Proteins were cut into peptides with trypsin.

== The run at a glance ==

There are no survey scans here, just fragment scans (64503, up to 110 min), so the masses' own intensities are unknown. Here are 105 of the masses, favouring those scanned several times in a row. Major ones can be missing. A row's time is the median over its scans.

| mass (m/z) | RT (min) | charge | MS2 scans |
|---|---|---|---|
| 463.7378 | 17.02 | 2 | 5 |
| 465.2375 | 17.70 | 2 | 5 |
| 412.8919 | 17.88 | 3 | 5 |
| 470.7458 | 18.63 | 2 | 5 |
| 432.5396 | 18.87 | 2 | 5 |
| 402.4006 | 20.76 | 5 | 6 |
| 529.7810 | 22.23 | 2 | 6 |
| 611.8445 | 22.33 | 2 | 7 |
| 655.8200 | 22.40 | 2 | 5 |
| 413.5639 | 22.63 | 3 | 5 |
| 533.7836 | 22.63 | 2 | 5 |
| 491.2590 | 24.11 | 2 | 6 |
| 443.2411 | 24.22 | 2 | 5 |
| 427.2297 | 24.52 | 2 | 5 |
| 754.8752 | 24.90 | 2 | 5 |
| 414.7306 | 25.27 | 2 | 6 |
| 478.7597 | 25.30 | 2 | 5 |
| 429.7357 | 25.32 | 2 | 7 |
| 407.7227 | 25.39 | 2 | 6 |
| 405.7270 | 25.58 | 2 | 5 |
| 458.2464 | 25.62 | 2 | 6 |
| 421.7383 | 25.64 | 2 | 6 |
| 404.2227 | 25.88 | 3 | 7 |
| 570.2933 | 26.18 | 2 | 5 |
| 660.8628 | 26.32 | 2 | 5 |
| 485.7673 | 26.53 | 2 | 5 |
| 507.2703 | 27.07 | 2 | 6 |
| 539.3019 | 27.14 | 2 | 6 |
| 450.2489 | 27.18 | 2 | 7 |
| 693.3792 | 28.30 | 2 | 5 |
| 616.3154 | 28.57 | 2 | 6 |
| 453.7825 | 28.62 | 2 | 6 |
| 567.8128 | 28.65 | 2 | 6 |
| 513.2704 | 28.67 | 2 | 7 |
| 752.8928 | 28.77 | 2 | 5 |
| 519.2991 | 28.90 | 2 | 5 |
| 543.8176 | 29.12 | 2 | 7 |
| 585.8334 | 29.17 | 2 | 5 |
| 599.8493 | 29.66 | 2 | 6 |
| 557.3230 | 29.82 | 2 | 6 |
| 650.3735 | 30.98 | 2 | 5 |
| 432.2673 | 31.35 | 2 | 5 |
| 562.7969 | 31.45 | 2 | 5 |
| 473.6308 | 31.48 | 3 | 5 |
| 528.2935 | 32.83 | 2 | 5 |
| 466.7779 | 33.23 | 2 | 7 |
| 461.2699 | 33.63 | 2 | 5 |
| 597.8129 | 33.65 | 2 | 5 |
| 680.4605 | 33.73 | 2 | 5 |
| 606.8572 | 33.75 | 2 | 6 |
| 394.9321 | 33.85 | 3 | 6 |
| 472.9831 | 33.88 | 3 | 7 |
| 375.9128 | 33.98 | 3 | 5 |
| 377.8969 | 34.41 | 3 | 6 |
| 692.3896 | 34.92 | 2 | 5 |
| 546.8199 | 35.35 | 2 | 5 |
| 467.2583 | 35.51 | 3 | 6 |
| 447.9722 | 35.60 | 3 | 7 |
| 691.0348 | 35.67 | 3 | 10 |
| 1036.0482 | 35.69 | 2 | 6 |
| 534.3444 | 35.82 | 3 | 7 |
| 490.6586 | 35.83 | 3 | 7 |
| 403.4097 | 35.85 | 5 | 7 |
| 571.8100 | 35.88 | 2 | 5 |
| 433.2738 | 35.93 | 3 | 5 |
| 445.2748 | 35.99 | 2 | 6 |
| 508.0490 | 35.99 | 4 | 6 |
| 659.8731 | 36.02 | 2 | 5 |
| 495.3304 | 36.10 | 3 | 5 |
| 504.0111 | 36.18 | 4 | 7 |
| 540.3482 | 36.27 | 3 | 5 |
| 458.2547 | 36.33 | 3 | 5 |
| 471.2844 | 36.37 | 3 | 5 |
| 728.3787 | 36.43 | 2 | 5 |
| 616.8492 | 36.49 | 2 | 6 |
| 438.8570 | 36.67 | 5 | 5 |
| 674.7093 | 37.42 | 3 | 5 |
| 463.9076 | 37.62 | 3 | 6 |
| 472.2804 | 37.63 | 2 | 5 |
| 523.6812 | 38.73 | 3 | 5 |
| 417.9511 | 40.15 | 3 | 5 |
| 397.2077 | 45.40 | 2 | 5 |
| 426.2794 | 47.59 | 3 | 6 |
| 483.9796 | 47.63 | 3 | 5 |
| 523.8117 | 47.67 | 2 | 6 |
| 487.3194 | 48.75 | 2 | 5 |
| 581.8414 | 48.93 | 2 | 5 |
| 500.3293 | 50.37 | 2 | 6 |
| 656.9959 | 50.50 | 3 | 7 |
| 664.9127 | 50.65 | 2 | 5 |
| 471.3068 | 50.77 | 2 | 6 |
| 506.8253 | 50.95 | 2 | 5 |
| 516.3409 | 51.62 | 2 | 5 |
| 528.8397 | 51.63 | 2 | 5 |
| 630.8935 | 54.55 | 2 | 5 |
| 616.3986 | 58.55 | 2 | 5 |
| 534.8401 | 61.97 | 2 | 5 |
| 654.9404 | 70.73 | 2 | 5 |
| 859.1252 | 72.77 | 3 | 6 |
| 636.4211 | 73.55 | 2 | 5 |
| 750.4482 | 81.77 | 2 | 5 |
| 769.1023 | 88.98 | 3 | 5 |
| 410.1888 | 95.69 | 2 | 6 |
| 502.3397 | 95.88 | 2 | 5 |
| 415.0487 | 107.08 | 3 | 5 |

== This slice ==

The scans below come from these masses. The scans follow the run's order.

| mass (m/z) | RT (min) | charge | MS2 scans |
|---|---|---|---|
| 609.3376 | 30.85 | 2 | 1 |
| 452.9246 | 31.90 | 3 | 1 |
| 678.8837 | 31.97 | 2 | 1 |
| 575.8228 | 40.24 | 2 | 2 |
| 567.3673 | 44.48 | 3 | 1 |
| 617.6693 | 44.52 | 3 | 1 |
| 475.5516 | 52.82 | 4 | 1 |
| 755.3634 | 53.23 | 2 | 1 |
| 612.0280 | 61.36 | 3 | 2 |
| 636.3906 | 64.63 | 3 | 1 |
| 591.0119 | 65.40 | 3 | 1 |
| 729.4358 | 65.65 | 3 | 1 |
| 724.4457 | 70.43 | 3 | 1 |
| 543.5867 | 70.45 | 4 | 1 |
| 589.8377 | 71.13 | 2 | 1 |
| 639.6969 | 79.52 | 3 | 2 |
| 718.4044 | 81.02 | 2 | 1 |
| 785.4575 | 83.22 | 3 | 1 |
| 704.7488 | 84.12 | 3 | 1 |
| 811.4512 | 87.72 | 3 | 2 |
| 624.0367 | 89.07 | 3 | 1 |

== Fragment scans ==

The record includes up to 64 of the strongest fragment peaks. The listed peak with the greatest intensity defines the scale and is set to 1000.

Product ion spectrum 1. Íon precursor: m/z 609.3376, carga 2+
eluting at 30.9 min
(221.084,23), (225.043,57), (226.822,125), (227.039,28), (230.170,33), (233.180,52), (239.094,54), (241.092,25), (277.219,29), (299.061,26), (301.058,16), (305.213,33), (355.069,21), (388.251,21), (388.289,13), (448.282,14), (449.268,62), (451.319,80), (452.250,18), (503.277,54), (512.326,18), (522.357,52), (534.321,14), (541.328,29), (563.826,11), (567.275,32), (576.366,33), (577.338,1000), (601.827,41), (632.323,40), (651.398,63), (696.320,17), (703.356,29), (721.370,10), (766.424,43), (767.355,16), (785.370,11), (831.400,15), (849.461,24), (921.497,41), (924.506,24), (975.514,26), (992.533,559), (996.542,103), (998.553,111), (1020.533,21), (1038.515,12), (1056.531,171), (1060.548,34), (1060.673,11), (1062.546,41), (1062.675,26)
Peaks accounted for: none made
Candidate: no confident match

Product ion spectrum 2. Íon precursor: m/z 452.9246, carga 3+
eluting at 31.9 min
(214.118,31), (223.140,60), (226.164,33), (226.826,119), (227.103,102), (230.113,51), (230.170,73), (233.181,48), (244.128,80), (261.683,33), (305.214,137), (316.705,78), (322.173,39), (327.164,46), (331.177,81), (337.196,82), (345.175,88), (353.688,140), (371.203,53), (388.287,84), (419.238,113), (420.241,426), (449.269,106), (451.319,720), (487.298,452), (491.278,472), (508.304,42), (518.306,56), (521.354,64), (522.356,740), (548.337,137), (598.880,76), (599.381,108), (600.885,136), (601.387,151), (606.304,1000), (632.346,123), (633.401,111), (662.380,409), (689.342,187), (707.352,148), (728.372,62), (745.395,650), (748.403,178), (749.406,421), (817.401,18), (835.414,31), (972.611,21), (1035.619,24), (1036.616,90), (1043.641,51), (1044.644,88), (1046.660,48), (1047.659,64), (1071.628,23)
Peaks accounted for: y1^2+ at 226.16; internal-TQ at 230.11; y2^2+ at 261.68; whole tag at 305.21; b1 at 420.24; y1 at 451.32; b2 at 491.28; y2 at 522.36; b3 at 606.30; b4-18 at 689.34; b4 at 707.35; b5-18 at 817.40; b5 at 835.41
Candidate: [TMTpro]-DADTQAK[TMTpro] [99%]

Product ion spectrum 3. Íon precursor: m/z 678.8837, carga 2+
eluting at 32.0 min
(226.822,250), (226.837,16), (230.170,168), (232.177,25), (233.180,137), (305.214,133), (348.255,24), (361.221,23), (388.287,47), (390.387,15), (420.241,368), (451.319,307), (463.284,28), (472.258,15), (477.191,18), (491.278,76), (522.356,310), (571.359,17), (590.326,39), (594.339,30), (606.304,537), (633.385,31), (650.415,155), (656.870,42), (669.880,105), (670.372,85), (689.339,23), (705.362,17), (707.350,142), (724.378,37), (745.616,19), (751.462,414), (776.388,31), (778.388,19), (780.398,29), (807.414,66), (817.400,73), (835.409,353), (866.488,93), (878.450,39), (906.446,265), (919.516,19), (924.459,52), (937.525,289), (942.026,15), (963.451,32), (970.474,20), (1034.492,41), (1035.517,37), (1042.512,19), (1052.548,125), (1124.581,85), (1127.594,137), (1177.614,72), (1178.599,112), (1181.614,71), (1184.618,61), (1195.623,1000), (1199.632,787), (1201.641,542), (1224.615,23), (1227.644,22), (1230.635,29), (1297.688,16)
The same neutral mass as scan 2, in a different charge state and at about the same time. Shared peaks include scan 2's b1, b2, b3, b4, b5, y1 and y2.
Peaks accounted for: whole tag at 305.21; b1 at 420.24; y1 at 451.32; a2 at 463.28; b2 at 491.28; y2 at 522.36; b3 at 606.30; y3-17 at 633.39; y3 at 650.42; p-18^2+ at 669.88; p-17^2+ at 670.37; b4-18 at 689.34; b4 at 707.35; y4 at 751.46; a5 at 807.41; b5-18 at 817.40; b5 at 835.41; y5 at 866.49; a6 at 878.45; b6 at 906.45; y6-18 at 919.52; y6 at 937.53
Candidate: [TMTpro]-DADTQAK[TMTpro] [99%]

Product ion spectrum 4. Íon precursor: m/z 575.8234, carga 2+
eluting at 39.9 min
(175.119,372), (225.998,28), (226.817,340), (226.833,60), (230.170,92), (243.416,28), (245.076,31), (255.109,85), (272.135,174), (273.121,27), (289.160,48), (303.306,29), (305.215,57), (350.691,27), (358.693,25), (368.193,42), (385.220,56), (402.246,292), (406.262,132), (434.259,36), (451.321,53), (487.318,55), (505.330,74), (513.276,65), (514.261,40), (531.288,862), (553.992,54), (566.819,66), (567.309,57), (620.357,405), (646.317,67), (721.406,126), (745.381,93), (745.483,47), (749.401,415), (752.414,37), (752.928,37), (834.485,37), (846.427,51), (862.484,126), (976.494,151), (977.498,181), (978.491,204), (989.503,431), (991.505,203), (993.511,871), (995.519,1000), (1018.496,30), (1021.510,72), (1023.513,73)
Peaks accounted for: y1 at 175.12; internal-DE at 245.08; y2-17 at 272.14; y2 at 289.16; whole tag at 305.22; y3-17 at 385.22; y3 at 402.25; b1 at 406.26; b2-18 at 487.32; b2 at 505.33; y4-18 at 513.28; y4-17 at 514.26; y4 at 531.29; p-18^2+ at 566.82; p-17^2+ at 567.31; b3 at 620.36; y5 at 646.32; a4 at 721.41; y6 at 745.38; b4 at 749.40; a5 at 834.49; b5 at 862.48
Candidate: [TMTpro]-TVDELNR [99%]

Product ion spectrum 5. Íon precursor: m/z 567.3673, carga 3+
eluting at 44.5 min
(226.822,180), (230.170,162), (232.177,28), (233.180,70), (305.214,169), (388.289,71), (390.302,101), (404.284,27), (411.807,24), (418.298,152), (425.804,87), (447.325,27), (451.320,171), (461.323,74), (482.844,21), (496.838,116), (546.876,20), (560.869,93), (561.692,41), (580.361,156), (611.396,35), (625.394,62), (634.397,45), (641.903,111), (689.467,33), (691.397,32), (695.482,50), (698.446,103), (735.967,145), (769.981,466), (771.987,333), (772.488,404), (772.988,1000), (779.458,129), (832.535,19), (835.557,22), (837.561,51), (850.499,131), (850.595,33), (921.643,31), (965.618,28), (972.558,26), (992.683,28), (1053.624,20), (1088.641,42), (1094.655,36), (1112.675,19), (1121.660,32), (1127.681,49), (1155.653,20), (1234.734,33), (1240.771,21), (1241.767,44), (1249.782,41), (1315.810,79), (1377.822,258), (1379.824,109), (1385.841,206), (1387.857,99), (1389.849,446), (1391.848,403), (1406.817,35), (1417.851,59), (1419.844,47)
Peaks accounted for: whole tag at 305.21; a1 at 390.30; b1 at 418.30; b2^2+ at 425.80; y1 at 451.32; b3^2+ at 461.32; b4^2+ at 496.84; b5^2+ at 560.87; p-17^3+ at 561.69; y2 at 580.36; b6^2+ at 625.39; y6^2+ at 641.90; y3-17 at 691.40; y4 at 779.46; y5 at 850.50; b2 at 850.60; b3 at 921.64; b4 at 992.68; b6 at 1249.78
Candidate: [TMTpro]-IK[TMTpro]AAQEK[TMTpro] [99%]

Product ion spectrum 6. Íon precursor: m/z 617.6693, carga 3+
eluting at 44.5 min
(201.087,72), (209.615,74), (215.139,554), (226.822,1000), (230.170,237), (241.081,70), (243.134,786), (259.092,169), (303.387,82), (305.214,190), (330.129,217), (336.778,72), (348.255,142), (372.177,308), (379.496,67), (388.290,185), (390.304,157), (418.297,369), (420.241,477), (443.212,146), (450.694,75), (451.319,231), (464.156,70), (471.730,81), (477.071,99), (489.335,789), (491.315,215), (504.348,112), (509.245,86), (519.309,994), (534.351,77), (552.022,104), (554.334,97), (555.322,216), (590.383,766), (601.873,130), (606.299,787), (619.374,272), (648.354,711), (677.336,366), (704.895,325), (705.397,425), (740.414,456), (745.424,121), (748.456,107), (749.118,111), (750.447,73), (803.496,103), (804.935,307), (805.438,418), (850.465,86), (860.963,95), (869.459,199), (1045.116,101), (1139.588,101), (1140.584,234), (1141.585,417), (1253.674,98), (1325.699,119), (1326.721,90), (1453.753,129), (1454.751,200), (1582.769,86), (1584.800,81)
Peaks accounted for: a2 at 215.14; b2 at 243.13; whole tag at 305.21; internal-EEA at 330.13; b3 at 372.18; b4 at 443.21; y4 at 509.25; y7^2+ at 555.32; y5 at 606.30; internal-GEK[TMTpro] at 619.37; y9^2+ at 648.35; y6 at 677.34; y10^2+ at 704.90; y10^2+ iso1 at 705.40; y11^2+ at 740.41; y12^2+ at 804.94; y12^2+ iso1 at 805.44; y13^2+ at 869.46
Candidate: IEEALGEK[TMTpro]APYNGR [99%]

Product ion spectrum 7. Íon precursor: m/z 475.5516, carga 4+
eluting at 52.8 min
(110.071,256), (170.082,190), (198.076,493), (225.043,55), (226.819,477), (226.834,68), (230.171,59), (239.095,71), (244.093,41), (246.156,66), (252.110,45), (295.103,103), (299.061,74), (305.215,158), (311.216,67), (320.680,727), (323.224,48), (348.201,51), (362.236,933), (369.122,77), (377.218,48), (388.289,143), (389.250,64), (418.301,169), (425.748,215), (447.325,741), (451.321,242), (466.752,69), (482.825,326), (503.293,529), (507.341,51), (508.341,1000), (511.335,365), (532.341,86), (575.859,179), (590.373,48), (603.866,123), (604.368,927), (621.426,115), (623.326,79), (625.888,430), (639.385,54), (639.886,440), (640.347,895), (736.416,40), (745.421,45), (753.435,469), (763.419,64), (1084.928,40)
Peaks accounted for: internal-GEG at 244.09; whole tag at 305.22; y3^2+ at 311.22; b1 at 418.30; y1 at 451.32; b3^2+ at 482.83; y2 at 508.34; b4^2+ at 511.34; b2 at 532.34; b5^2+ at 575.86; b6^2+ at 604.37; y3 at 621.43; b7^2+ at 639.89
Candidate: [TMTpro]-INK[TMTpro]GEGALGK[TMTpro] [60%]; or [TMTpro]-INK[TMTpro]GEGAIGK[TMTpro] [35%]
I/L variants: identical fragment masses.

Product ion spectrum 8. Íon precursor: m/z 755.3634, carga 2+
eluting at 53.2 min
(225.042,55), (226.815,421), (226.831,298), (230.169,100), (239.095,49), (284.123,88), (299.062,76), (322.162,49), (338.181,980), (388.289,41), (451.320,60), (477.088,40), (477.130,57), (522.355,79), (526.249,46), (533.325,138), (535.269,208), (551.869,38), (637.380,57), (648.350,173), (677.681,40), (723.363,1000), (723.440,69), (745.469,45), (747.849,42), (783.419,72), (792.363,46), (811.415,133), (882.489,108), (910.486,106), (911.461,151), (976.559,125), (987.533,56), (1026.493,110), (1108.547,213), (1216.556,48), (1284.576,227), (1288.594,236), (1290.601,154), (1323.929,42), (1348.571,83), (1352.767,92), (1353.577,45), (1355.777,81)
Peaks accounted for: y2 at 338.18; b2 at 535.27; b3 at 648.35; p-64^2+ at 723.36; a4 at 783.42; b4 at 811.42; a5 at 882.49; b5 at 910.49; y7-64 at 911.46; y8-64 at 1026.49; b7-64 at 1108.55
Candidate: [TMTpro]-DDIYVM[Oxidation]DYR [99%]

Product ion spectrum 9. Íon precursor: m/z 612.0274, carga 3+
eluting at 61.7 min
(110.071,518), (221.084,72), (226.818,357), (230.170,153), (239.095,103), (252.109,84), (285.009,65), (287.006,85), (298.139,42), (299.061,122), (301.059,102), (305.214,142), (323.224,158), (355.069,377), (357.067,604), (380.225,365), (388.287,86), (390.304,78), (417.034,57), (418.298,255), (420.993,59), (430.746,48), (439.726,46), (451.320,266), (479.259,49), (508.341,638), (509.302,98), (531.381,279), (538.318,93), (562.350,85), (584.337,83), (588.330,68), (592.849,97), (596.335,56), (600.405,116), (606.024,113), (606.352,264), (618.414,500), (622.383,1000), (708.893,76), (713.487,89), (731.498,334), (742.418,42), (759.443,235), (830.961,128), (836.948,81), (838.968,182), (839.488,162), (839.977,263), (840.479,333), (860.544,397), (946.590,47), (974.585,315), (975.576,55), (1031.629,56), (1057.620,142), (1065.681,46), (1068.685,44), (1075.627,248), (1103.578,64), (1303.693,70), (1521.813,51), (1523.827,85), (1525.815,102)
Peaks accounted for: immonium H at 110.07; internal-HN at 252.11; whole tag at 305.21; y4^2+ at 380.23; a1 at 390.30; b1 at 418.30; y5^2+ at 430.75; y1 at 451.32; y6-17^2+ at 479.26; y2 at 508.34; b2 at 531.38; b3-18 at 600.41; p-18^3+ at 606.02; p-17^3+ at 606.35; b3 at 618.41; y3 at 622.38; y10^2+ at 708.89; b4-18 at 713.49; b4 at 731.50; y4-17 at 742.42; y4 at 759.44; b5 at 860.54; a6 at 946.59; b6 at 974.59; b7-18 at 1057.62; b7 at 1075.63; y7 at 1103.58; y9 at 1303.69
Candidate: [TMTpro]-LLSLENTHNGK[TMTpro] [99%]

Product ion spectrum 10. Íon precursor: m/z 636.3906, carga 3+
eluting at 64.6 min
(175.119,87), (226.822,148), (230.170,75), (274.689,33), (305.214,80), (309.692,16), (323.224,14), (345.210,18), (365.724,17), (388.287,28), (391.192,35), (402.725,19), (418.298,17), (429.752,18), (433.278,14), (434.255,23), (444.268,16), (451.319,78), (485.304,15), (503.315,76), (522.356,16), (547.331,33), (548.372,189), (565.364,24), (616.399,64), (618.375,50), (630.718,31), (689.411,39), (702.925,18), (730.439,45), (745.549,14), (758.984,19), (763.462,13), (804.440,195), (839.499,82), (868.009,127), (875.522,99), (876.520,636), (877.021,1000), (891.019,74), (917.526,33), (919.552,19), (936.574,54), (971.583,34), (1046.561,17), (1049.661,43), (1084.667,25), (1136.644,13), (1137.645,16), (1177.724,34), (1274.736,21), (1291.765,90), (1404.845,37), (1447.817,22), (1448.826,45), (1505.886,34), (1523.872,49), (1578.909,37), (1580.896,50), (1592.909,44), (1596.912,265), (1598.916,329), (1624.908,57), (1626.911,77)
Peaks accounted for: y1 at 175.12; whole tag at 305.21; y3 at 391.19; b2-18 at 485.30; b2 at 503.32; b3 at 616.40; p-17^3+ at 630.72; y9^2+ at 702.93; b4 at 730.44; b8^2+ at 758.98; y5-17 at 919.55; y5 at 936.57; b6 at 971.58; y6 at 1049.66; b7 at 1084.67; y7 at 1177.72; y8-17 at 1274.74; y8 at 1291.77; y9 at 1404.85; y10 at 1505.89
Candidate: [TMTpro]-PTINQLIK[TMTpro]SER [99%]

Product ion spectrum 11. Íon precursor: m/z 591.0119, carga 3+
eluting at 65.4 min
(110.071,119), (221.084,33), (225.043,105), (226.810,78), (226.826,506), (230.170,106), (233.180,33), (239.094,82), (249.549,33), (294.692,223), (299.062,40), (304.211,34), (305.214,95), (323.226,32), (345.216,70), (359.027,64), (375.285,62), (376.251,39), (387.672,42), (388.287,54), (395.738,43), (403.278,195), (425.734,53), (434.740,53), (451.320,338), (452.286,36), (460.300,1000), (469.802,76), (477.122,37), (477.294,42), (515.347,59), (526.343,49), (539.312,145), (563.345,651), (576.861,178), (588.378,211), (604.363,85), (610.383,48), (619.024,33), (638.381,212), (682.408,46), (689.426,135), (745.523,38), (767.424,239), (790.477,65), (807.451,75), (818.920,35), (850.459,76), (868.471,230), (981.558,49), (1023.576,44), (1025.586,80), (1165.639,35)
Peaks accounted for: immonium H at 110.07; y2^2+ at 294.69; whole tag at 305.21; y3^2+ at 345.22; y4^2+ at 395.74; y1 at 451.32; y5^2+ at 452.29; b2 at 539.31; y2 at 588.38; a3 at 610.38; b3 at 638.38; y3 at 689.43; b4 at 767.42; y4 at 790.48; b5-18 at 850.46; b5 at 868.47; b6 at 981.56; b8-18 at 1165.64
Candidate: [TMTpro]-SFVETLTTHK[TMTpro] [99%]

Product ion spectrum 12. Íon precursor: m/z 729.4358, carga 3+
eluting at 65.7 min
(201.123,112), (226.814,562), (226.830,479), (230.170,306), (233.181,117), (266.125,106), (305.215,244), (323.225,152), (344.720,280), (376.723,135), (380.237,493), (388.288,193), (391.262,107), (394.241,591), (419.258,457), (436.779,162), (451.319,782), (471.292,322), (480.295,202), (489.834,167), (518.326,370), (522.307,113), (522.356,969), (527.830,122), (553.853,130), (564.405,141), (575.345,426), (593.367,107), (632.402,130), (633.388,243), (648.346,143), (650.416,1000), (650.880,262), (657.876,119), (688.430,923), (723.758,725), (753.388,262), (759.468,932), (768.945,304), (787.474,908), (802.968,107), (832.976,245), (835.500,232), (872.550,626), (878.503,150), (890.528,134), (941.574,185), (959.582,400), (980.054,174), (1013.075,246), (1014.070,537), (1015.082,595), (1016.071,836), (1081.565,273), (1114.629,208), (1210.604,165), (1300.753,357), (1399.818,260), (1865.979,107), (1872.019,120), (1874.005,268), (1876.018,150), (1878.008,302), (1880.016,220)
Peaks accounted for: internal-IS at 201.12; internal-HQ at 266.13; whole tag at 305.22; a1 at 391.26; y4^2+ at 394.24; b1 at 419.26; y1 at 451.32; b2 at 518.33; y2 at 522.36; b3 at 575.35; y3-18 at 632.40; y3-17 at 633.39; y3 at 650.42; y9^2+ at 657.88; b4 at 688.43; p-17^3+ at 723.76; b5 at 759.47; b12^2+ at 768.95; y4 at 787.47; b13^2+ at 832.98; b6 at 872.55; b7-18 at 941.57; b7 at 959.58; y7 at 1114.63; b10 at 1300.75; b11 at 1399.82
Candidate: [TMTpro]-NVGIAISLNNVHQAK[TMTpro] [99%]

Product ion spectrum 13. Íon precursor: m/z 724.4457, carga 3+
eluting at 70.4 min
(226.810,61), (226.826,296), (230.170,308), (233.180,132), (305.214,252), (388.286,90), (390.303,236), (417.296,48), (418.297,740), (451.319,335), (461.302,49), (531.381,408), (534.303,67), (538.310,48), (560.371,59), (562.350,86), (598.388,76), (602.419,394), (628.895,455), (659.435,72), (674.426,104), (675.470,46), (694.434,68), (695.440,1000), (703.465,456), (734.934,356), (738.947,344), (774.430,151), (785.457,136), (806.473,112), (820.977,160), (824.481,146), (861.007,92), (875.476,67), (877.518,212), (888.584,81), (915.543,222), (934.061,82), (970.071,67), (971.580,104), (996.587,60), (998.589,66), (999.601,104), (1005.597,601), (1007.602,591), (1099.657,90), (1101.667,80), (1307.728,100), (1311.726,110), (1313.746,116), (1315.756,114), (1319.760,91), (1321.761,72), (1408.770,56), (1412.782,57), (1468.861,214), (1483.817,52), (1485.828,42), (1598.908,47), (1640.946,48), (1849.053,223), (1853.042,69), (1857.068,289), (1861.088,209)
Peaks accounted for: whole tag at 305.21; a1 at 390.30; b1 at 418.30; y1 at 451.32; b2 at 531.38; internal-K[TMTpro]E at 562.35; y2 at 598.39; b3 at 602.42; y5^2+ at 628.90; b7^2+ at 674.43; a4 at 675.47; y3 at 695.44; b4 at 703.47; y7^2+ at 734.93; b8^2+ at 738.95; internal-PDK[TMTpro]E at 774.43; y8^2+ at 785.46; y4-18 at 806.47; y9^2+ at 820.98; y4 at 824.48; b10^2+ at 861.01; y10^2+ at 877.52; b6 at 915.54; y7 at 1468.86; y9 at 1640.95
Candidate: [TMTpro]-LIATPDK[TMTpro]EPFK[TMTpro] [99%]

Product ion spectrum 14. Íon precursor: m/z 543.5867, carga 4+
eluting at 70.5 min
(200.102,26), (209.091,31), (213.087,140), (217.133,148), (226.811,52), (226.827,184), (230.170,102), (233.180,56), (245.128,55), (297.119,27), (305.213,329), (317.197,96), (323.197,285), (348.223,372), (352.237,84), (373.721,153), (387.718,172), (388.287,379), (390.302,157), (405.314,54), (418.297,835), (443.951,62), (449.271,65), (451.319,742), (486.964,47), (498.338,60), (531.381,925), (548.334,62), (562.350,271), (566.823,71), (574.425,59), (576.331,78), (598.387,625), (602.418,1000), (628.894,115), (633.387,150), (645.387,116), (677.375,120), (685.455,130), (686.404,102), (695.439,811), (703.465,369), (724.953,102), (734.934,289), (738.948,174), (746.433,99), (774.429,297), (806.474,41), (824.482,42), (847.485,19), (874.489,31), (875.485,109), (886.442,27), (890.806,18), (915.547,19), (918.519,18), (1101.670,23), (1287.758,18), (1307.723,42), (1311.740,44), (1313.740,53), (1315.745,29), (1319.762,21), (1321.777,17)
Same neutral mass as scan 13, at another charge and at about the same time. The peaks in common include that scan's b6, b8^2+, y1, y2, y3, y4, y5^2+ and y7^2+.
Peaks accounted for: internal-PD at 213.09; internal-PF-28 at 217.13; internal-PF at 245.13; whole tag at 305.21; y3^2+ at 348.22; a1 at 390.30; b1 at 418.30; y1 at 451.32; b2 at 531.38; internal-DK[TMTpro] at 548.33; internal-K[TMTpro]E at 562.35; a3 at 574.43; y2 at 598.39; b3 at 602.42; y5^2+ at 628.89; internal-PDK[TMTpro] at 645.39; internal-DK[TMTpro]E at 677.38; b4-18 at 685.46; y6^2+ at 686.40; y3 at 695.44; b4 at 703.47; y7^2+ at 734.93; b8^2+ at 738.95; internal-TPDK[TMTpro] at 746.43; internal-PDK[TMTpro]E at 774.43; y4-18 at 806.47; y4 at 824.48; b6 at 915.55
Candidate: [TMTpro]-LIATPDK[TMTpro]EPFK[TMTpro] [99%]

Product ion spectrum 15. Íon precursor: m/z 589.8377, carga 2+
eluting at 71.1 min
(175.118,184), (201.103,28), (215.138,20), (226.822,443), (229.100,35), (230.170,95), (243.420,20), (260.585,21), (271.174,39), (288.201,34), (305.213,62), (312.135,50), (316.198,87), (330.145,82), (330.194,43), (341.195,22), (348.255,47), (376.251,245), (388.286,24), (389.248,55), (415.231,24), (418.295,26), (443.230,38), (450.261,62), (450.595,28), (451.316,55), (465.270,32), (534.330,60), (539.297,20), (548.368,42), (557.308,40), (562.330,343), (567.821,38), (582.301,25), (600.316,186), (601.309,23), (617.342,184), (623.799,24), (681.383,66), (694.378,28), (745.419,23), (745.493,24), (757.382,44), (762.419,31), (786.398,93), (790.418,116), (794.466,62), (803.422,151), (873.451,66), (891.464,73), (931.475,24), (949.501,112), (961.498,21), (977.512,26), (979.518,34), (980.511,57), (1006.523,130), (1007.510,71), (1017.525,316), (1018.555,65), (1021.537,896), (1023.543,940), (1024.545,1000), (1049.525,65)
Peaks accounted for: y1 at 175.12; y2-17 at 271.17; y2 at 288.20; whole tag at 305.21; internal-PMT-18 at 312.14; internal-PMT at 330.15; a1 at 348.26; b1 at 376.25; y3 at 389.25; internal-PMTL at 443.23; a2 at 534.33; b2 at 562.33; y5-17 at 600.32; y5 at 617.34; y6-17 at 786.40; b4 at 790.42; y6 at 803.42; b5-18 at 873.45; b5 at 891.46
Candidate: [TMTpro]-AWPMTLR [95%]

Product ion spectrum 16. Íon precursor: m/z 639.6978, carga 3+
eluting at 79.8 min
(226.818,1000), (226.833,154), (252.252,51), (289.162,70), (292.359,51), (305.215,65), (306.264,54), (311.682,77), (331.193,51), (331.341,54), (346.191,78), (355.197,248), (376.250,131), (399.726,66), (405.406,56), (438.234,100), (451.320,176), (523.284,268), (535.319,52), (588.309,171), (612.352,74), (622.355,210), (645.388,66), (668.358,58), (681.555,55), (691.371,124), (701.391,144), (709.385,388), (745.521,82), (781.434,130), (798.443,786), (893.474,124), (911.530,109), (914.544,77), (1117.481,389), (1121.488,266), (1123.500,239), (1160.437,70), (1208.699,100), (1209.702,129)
Peaks accounted for: y2 at 289.16; whole tag at 305.22; b1 at 376.25; y7^2+ at 399.73; b2 at 523.28; y5 at 588.31; b3 at 622.36; b4-64 at 645.39; b4-18 at 691.37; y6 at 701.39; b4 at 709.39; y7 at 798.44; b6 at 893.47; y8 at 911.53; y11 at 1208.70; y11 iso1 at 1209.70
Candidate: [TMTpro]-AM[Oxidation]VSPSLLPLGIENR [99%]

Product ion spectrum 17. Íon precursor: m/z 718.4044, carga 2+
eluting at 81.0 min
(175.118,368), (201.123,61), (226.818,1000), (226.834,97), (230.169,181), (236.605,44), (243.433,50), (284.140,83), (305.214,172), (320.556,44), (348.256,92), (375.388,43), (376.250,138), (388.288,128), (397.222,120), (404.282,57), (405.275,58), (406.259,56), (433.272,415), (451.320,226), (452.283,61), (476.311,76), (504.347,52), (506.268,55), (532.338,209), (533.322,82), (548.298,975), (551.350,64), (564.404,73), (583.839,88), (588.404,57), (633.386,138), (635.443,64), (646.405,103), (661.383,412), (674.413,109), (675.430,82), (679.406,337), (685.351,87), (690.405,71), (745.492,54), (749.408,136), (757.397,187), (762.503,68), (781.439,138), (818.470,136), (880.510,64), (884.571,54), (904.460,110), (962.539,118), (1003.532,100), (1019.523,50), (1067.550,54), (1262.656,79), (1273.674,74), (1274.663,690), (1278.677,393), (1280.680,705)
Peaks accounted for: y1 at 175.12; whole tag at 305.21; a1 at 405.28; b1 at 433.27; a2 at 504.35; b2 at 532.34; b3 at 679.41; y6 at 757.40; y7 at 904.46; b5 at 962.54; y8 at 1003.53
Candidate: [TMTpro]-QVFPWIADR [98%]

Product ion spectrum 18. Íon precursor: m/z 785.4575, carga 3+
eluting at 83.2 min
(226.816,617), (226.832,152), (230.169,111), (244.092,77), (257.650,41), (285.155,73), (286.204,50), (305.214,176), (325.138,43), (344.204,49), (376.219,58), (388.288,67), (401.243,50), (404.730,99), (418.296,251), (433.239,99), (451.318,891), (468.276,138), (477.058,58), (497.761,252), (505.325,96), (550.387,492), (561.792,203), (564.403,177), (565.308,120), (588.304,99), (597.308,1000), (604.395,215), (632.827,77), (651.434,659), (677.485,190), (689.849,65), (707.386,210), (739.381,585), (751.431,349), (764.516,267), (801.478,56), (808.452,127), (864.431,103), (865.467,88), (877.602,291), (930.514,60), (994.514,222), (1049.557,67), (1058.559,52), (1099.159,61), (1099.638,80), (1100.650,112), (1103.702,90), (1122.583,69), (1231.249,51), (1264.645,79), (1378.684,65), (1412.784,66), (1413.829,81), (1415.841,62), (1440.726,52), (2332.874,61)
Peaks accounted for: internal-GGE at 244.09; internal-ANV at 285.16; whole tag at 305.21; b1 at 418.30; y1 at 451.32; b2 at 505.33; y2 at 550.39; b3 at 604.40; y3 at 651.43; b4 at 751.43; y4 at 764.52; b6-64 at 801.48; b5 at 808.45; b6 at 865.47; y5 at 877.60; b7-64 at 930.51; b7 at 994.51; b8 at 1122.58; b10 at 1264.65; b11 at 1378.68
Candidate: [TMTpro]-ISVM[Oxidation]GGEQAANVLLTVK[TMTpro] [99%]

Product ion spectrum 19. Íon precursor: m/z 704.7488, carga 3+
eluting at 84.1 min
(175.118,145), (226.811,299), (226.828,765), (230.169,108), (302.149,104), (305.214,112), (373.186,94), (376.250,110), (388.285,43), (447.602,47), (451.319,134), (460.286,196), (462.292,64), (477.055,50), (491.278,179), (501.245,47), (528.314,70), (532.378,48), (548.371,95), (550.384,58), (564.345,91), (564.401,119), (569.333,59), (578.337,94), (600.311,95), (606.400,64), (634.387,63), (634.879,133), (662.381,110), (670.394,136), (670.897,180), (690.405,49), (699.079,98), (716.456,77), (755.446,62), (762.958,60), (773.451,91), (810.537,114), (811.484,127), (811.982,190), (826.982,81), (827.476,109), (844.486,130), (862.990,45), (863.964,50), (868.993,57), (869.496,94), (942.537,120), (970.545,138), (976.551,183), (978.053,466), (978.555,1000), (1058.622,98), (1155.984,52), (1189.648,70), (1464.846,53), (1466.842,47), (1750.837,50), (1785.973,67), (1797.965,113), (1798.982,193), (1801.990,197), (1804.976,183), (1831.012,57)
Peaks accounted for: y1 at 175.12; whole tag at 305.21; b1 at 376.25; y4 at 460.29; b3^2+ at 462.29; b2 at 491.28; b5-18^2+ at 569.33; b5^2+ at 578.34; b6^2+ at 634.88; b7^2+ at 670.39; b7^2+ iso1 at 670.90; p-17^3+ at 699.08; y7-18 at 755.45; y7 at 773.45; y12^2+ at 811.48; y12^2+ iso1 at 811.98; b10^2+ at 826.98; b10^2+ iso1 at 827.48; y8 at 844.49; y13^2+ at 868.99; y13^2+ iso1 at 869.50; y10 at 1058.62; y11 at 1189.65
Candidate: [TMTpro]-ADK[TMTpro]MTLAALEATLR [99%]

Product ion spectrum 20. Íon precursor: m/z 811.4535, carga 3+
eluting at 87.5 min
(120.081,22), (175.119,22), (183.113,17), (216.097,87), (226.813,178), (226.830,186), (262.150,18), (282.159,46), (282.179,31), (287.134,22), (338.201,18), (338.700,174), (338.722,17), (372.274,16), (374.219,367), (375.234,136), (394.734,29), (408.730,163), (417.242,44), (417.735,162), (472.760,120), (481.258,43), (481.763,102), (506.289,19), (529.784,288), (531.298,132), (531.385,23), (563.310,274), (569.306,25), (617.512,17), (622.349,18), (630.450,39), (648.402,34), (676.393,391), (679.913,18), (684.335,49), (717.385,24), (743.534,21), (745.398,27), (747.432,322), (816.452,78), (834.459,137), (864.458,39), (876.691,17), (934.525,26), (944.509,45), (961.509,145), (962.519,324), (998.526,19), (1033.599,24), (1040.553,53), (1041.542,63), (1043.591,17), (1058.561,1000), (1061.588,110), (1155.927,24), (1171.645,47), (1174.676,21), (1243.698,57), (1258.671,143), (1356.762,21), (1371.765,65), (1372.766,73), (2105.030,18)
Peaks accounted for: immonium F at 120.08; y1 at 175.12; internal-SQ at 216.10; y2 at 262.15; internal-ASQ at 287.13; y3 at 375.23; y8^2+ at 481.26; b2 at 506.29; y9^2+ at 529.78; b3 at 563.31; internal-PPFQV at 569.31; a4 at 648.40; b4 at 676.39; internal-PPFQVD at 684.34; y6 at 717.39; b5 at 747.43; b6-18 at 816.45; b6 at 834.46; y7 at 864.46; a7 at 934.53; b7-18 at 944.51; y8 at 961.51; b7 at 962.52; a8 at 1033.60; y9-18 at 1040.55; y9-17 at 1041.54; y9 at 1058.56; b8 at 1061.59; y10 at 1171.65; b9 at 1174.68; b10-18 at 1243.70; y11 at 1258.67; y12 at 1371.77; y12 iso1 at 1372.77
Candidate: [TMTpro]-NSGLASQVISLPPFQVDLSR [80%]; or [TMTpro]-NSGLASQVISIPPFQVDLSR [20%]
I/L variants: identical fragment masses.

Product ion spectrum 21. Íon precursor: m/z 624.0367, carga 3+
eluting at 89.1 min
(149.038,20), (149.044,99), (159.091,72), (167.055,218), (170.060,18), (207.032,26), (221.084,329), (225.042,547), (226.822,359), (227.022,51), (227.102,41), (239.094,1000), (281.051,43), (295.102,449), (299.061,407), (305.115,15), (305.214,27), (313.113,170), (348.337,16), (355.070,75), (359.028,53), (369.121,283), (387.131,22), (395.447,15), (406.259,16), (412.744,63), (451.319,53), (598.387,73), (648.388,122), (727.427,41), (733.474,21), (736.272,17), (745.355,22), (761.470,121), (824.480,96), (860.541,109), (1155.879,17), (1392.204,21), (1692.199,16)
Peaks accounted for: immonium W at 159.09; whole tag at 305.21; b1 at 406.26; y4^2+ at 412.74; y1 at 451.32; y2 at 598.39; b3 at 648.39; y3 at 727.43; a4 at 733.47; b4 at 761.47; y4 at 824.48; b5 at 860.54
Candidate: [TMTpro]-TLEIVWPEFK[TMTpro] [90%]

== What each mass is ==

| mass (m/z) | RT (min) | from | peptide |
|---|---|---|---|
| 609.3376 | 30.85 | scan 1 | unknown |
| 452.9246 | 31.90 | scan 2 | [TMTpro]-DADTQAK[TMTpro] |
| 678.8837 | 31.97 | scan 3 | [TMTpro]-DADTQAK[TMTpro] |
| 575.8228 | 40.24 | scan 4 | [TMTpro]-TVDELNR |
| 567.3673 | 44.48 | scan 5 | [TMTpro]-IK[TMTpro]AAQEK[TMTpro] |
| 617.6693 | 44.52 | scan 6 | IEEALGEK[TMTpro]APYNGR |
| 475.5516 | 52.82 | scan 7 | [TMTpro]-INK[TMTpro]GEGALGK[TMTpro] (I or L uncertain) |
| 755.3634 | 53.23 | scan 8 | [TMTpro]-DDIYVM[Oxidation]DYR |
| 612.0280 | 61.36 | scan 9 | [TMTpro]-LLSLENTHNGK[TMTpro] |
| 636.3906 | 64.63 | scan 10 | [TMTpro]-PTINQLIK[TMTpro]SER |
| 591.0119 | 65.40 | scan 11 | [TMTpro]-SFVETLTTHK[TMTpro] |
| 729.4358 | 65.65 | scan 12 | [TMTpro]-NVGIAISLNNVHQAK[TMTpro] |
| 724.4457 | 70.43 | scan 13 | [TMTpro]-LIATPDK[TMTpro]EPFK[TMTpro] |
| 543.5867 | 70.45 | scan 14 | [TMTpro]-LIATPDK[TMTpro]EPFK[TMTpro] |
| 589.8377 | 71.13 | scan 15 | [TMTpro]-AWPMTLR |
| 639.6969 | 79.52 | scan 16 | [TMTpro]-AM[Oxidation]VSPSLLPLGIENR |
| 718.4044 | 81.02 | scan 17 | [TMTpro]-QVFPWIADR |
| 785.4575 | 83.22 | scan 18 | [TMTpro]-ISVM[Oxidation]GGEQAANVLLTVK[TMTpro] |
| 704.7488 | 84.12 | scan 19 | [TMTpro]-ADK[TMTpro]MTLAALEATLR |
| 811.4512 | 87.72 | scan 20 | [TMTpro]-NSGLASQVISLPPFQVDLSR (I or L uncertain) |
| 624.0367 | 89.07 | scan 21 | [TMTpro]-TLEIVWPEFK[TMTpro] |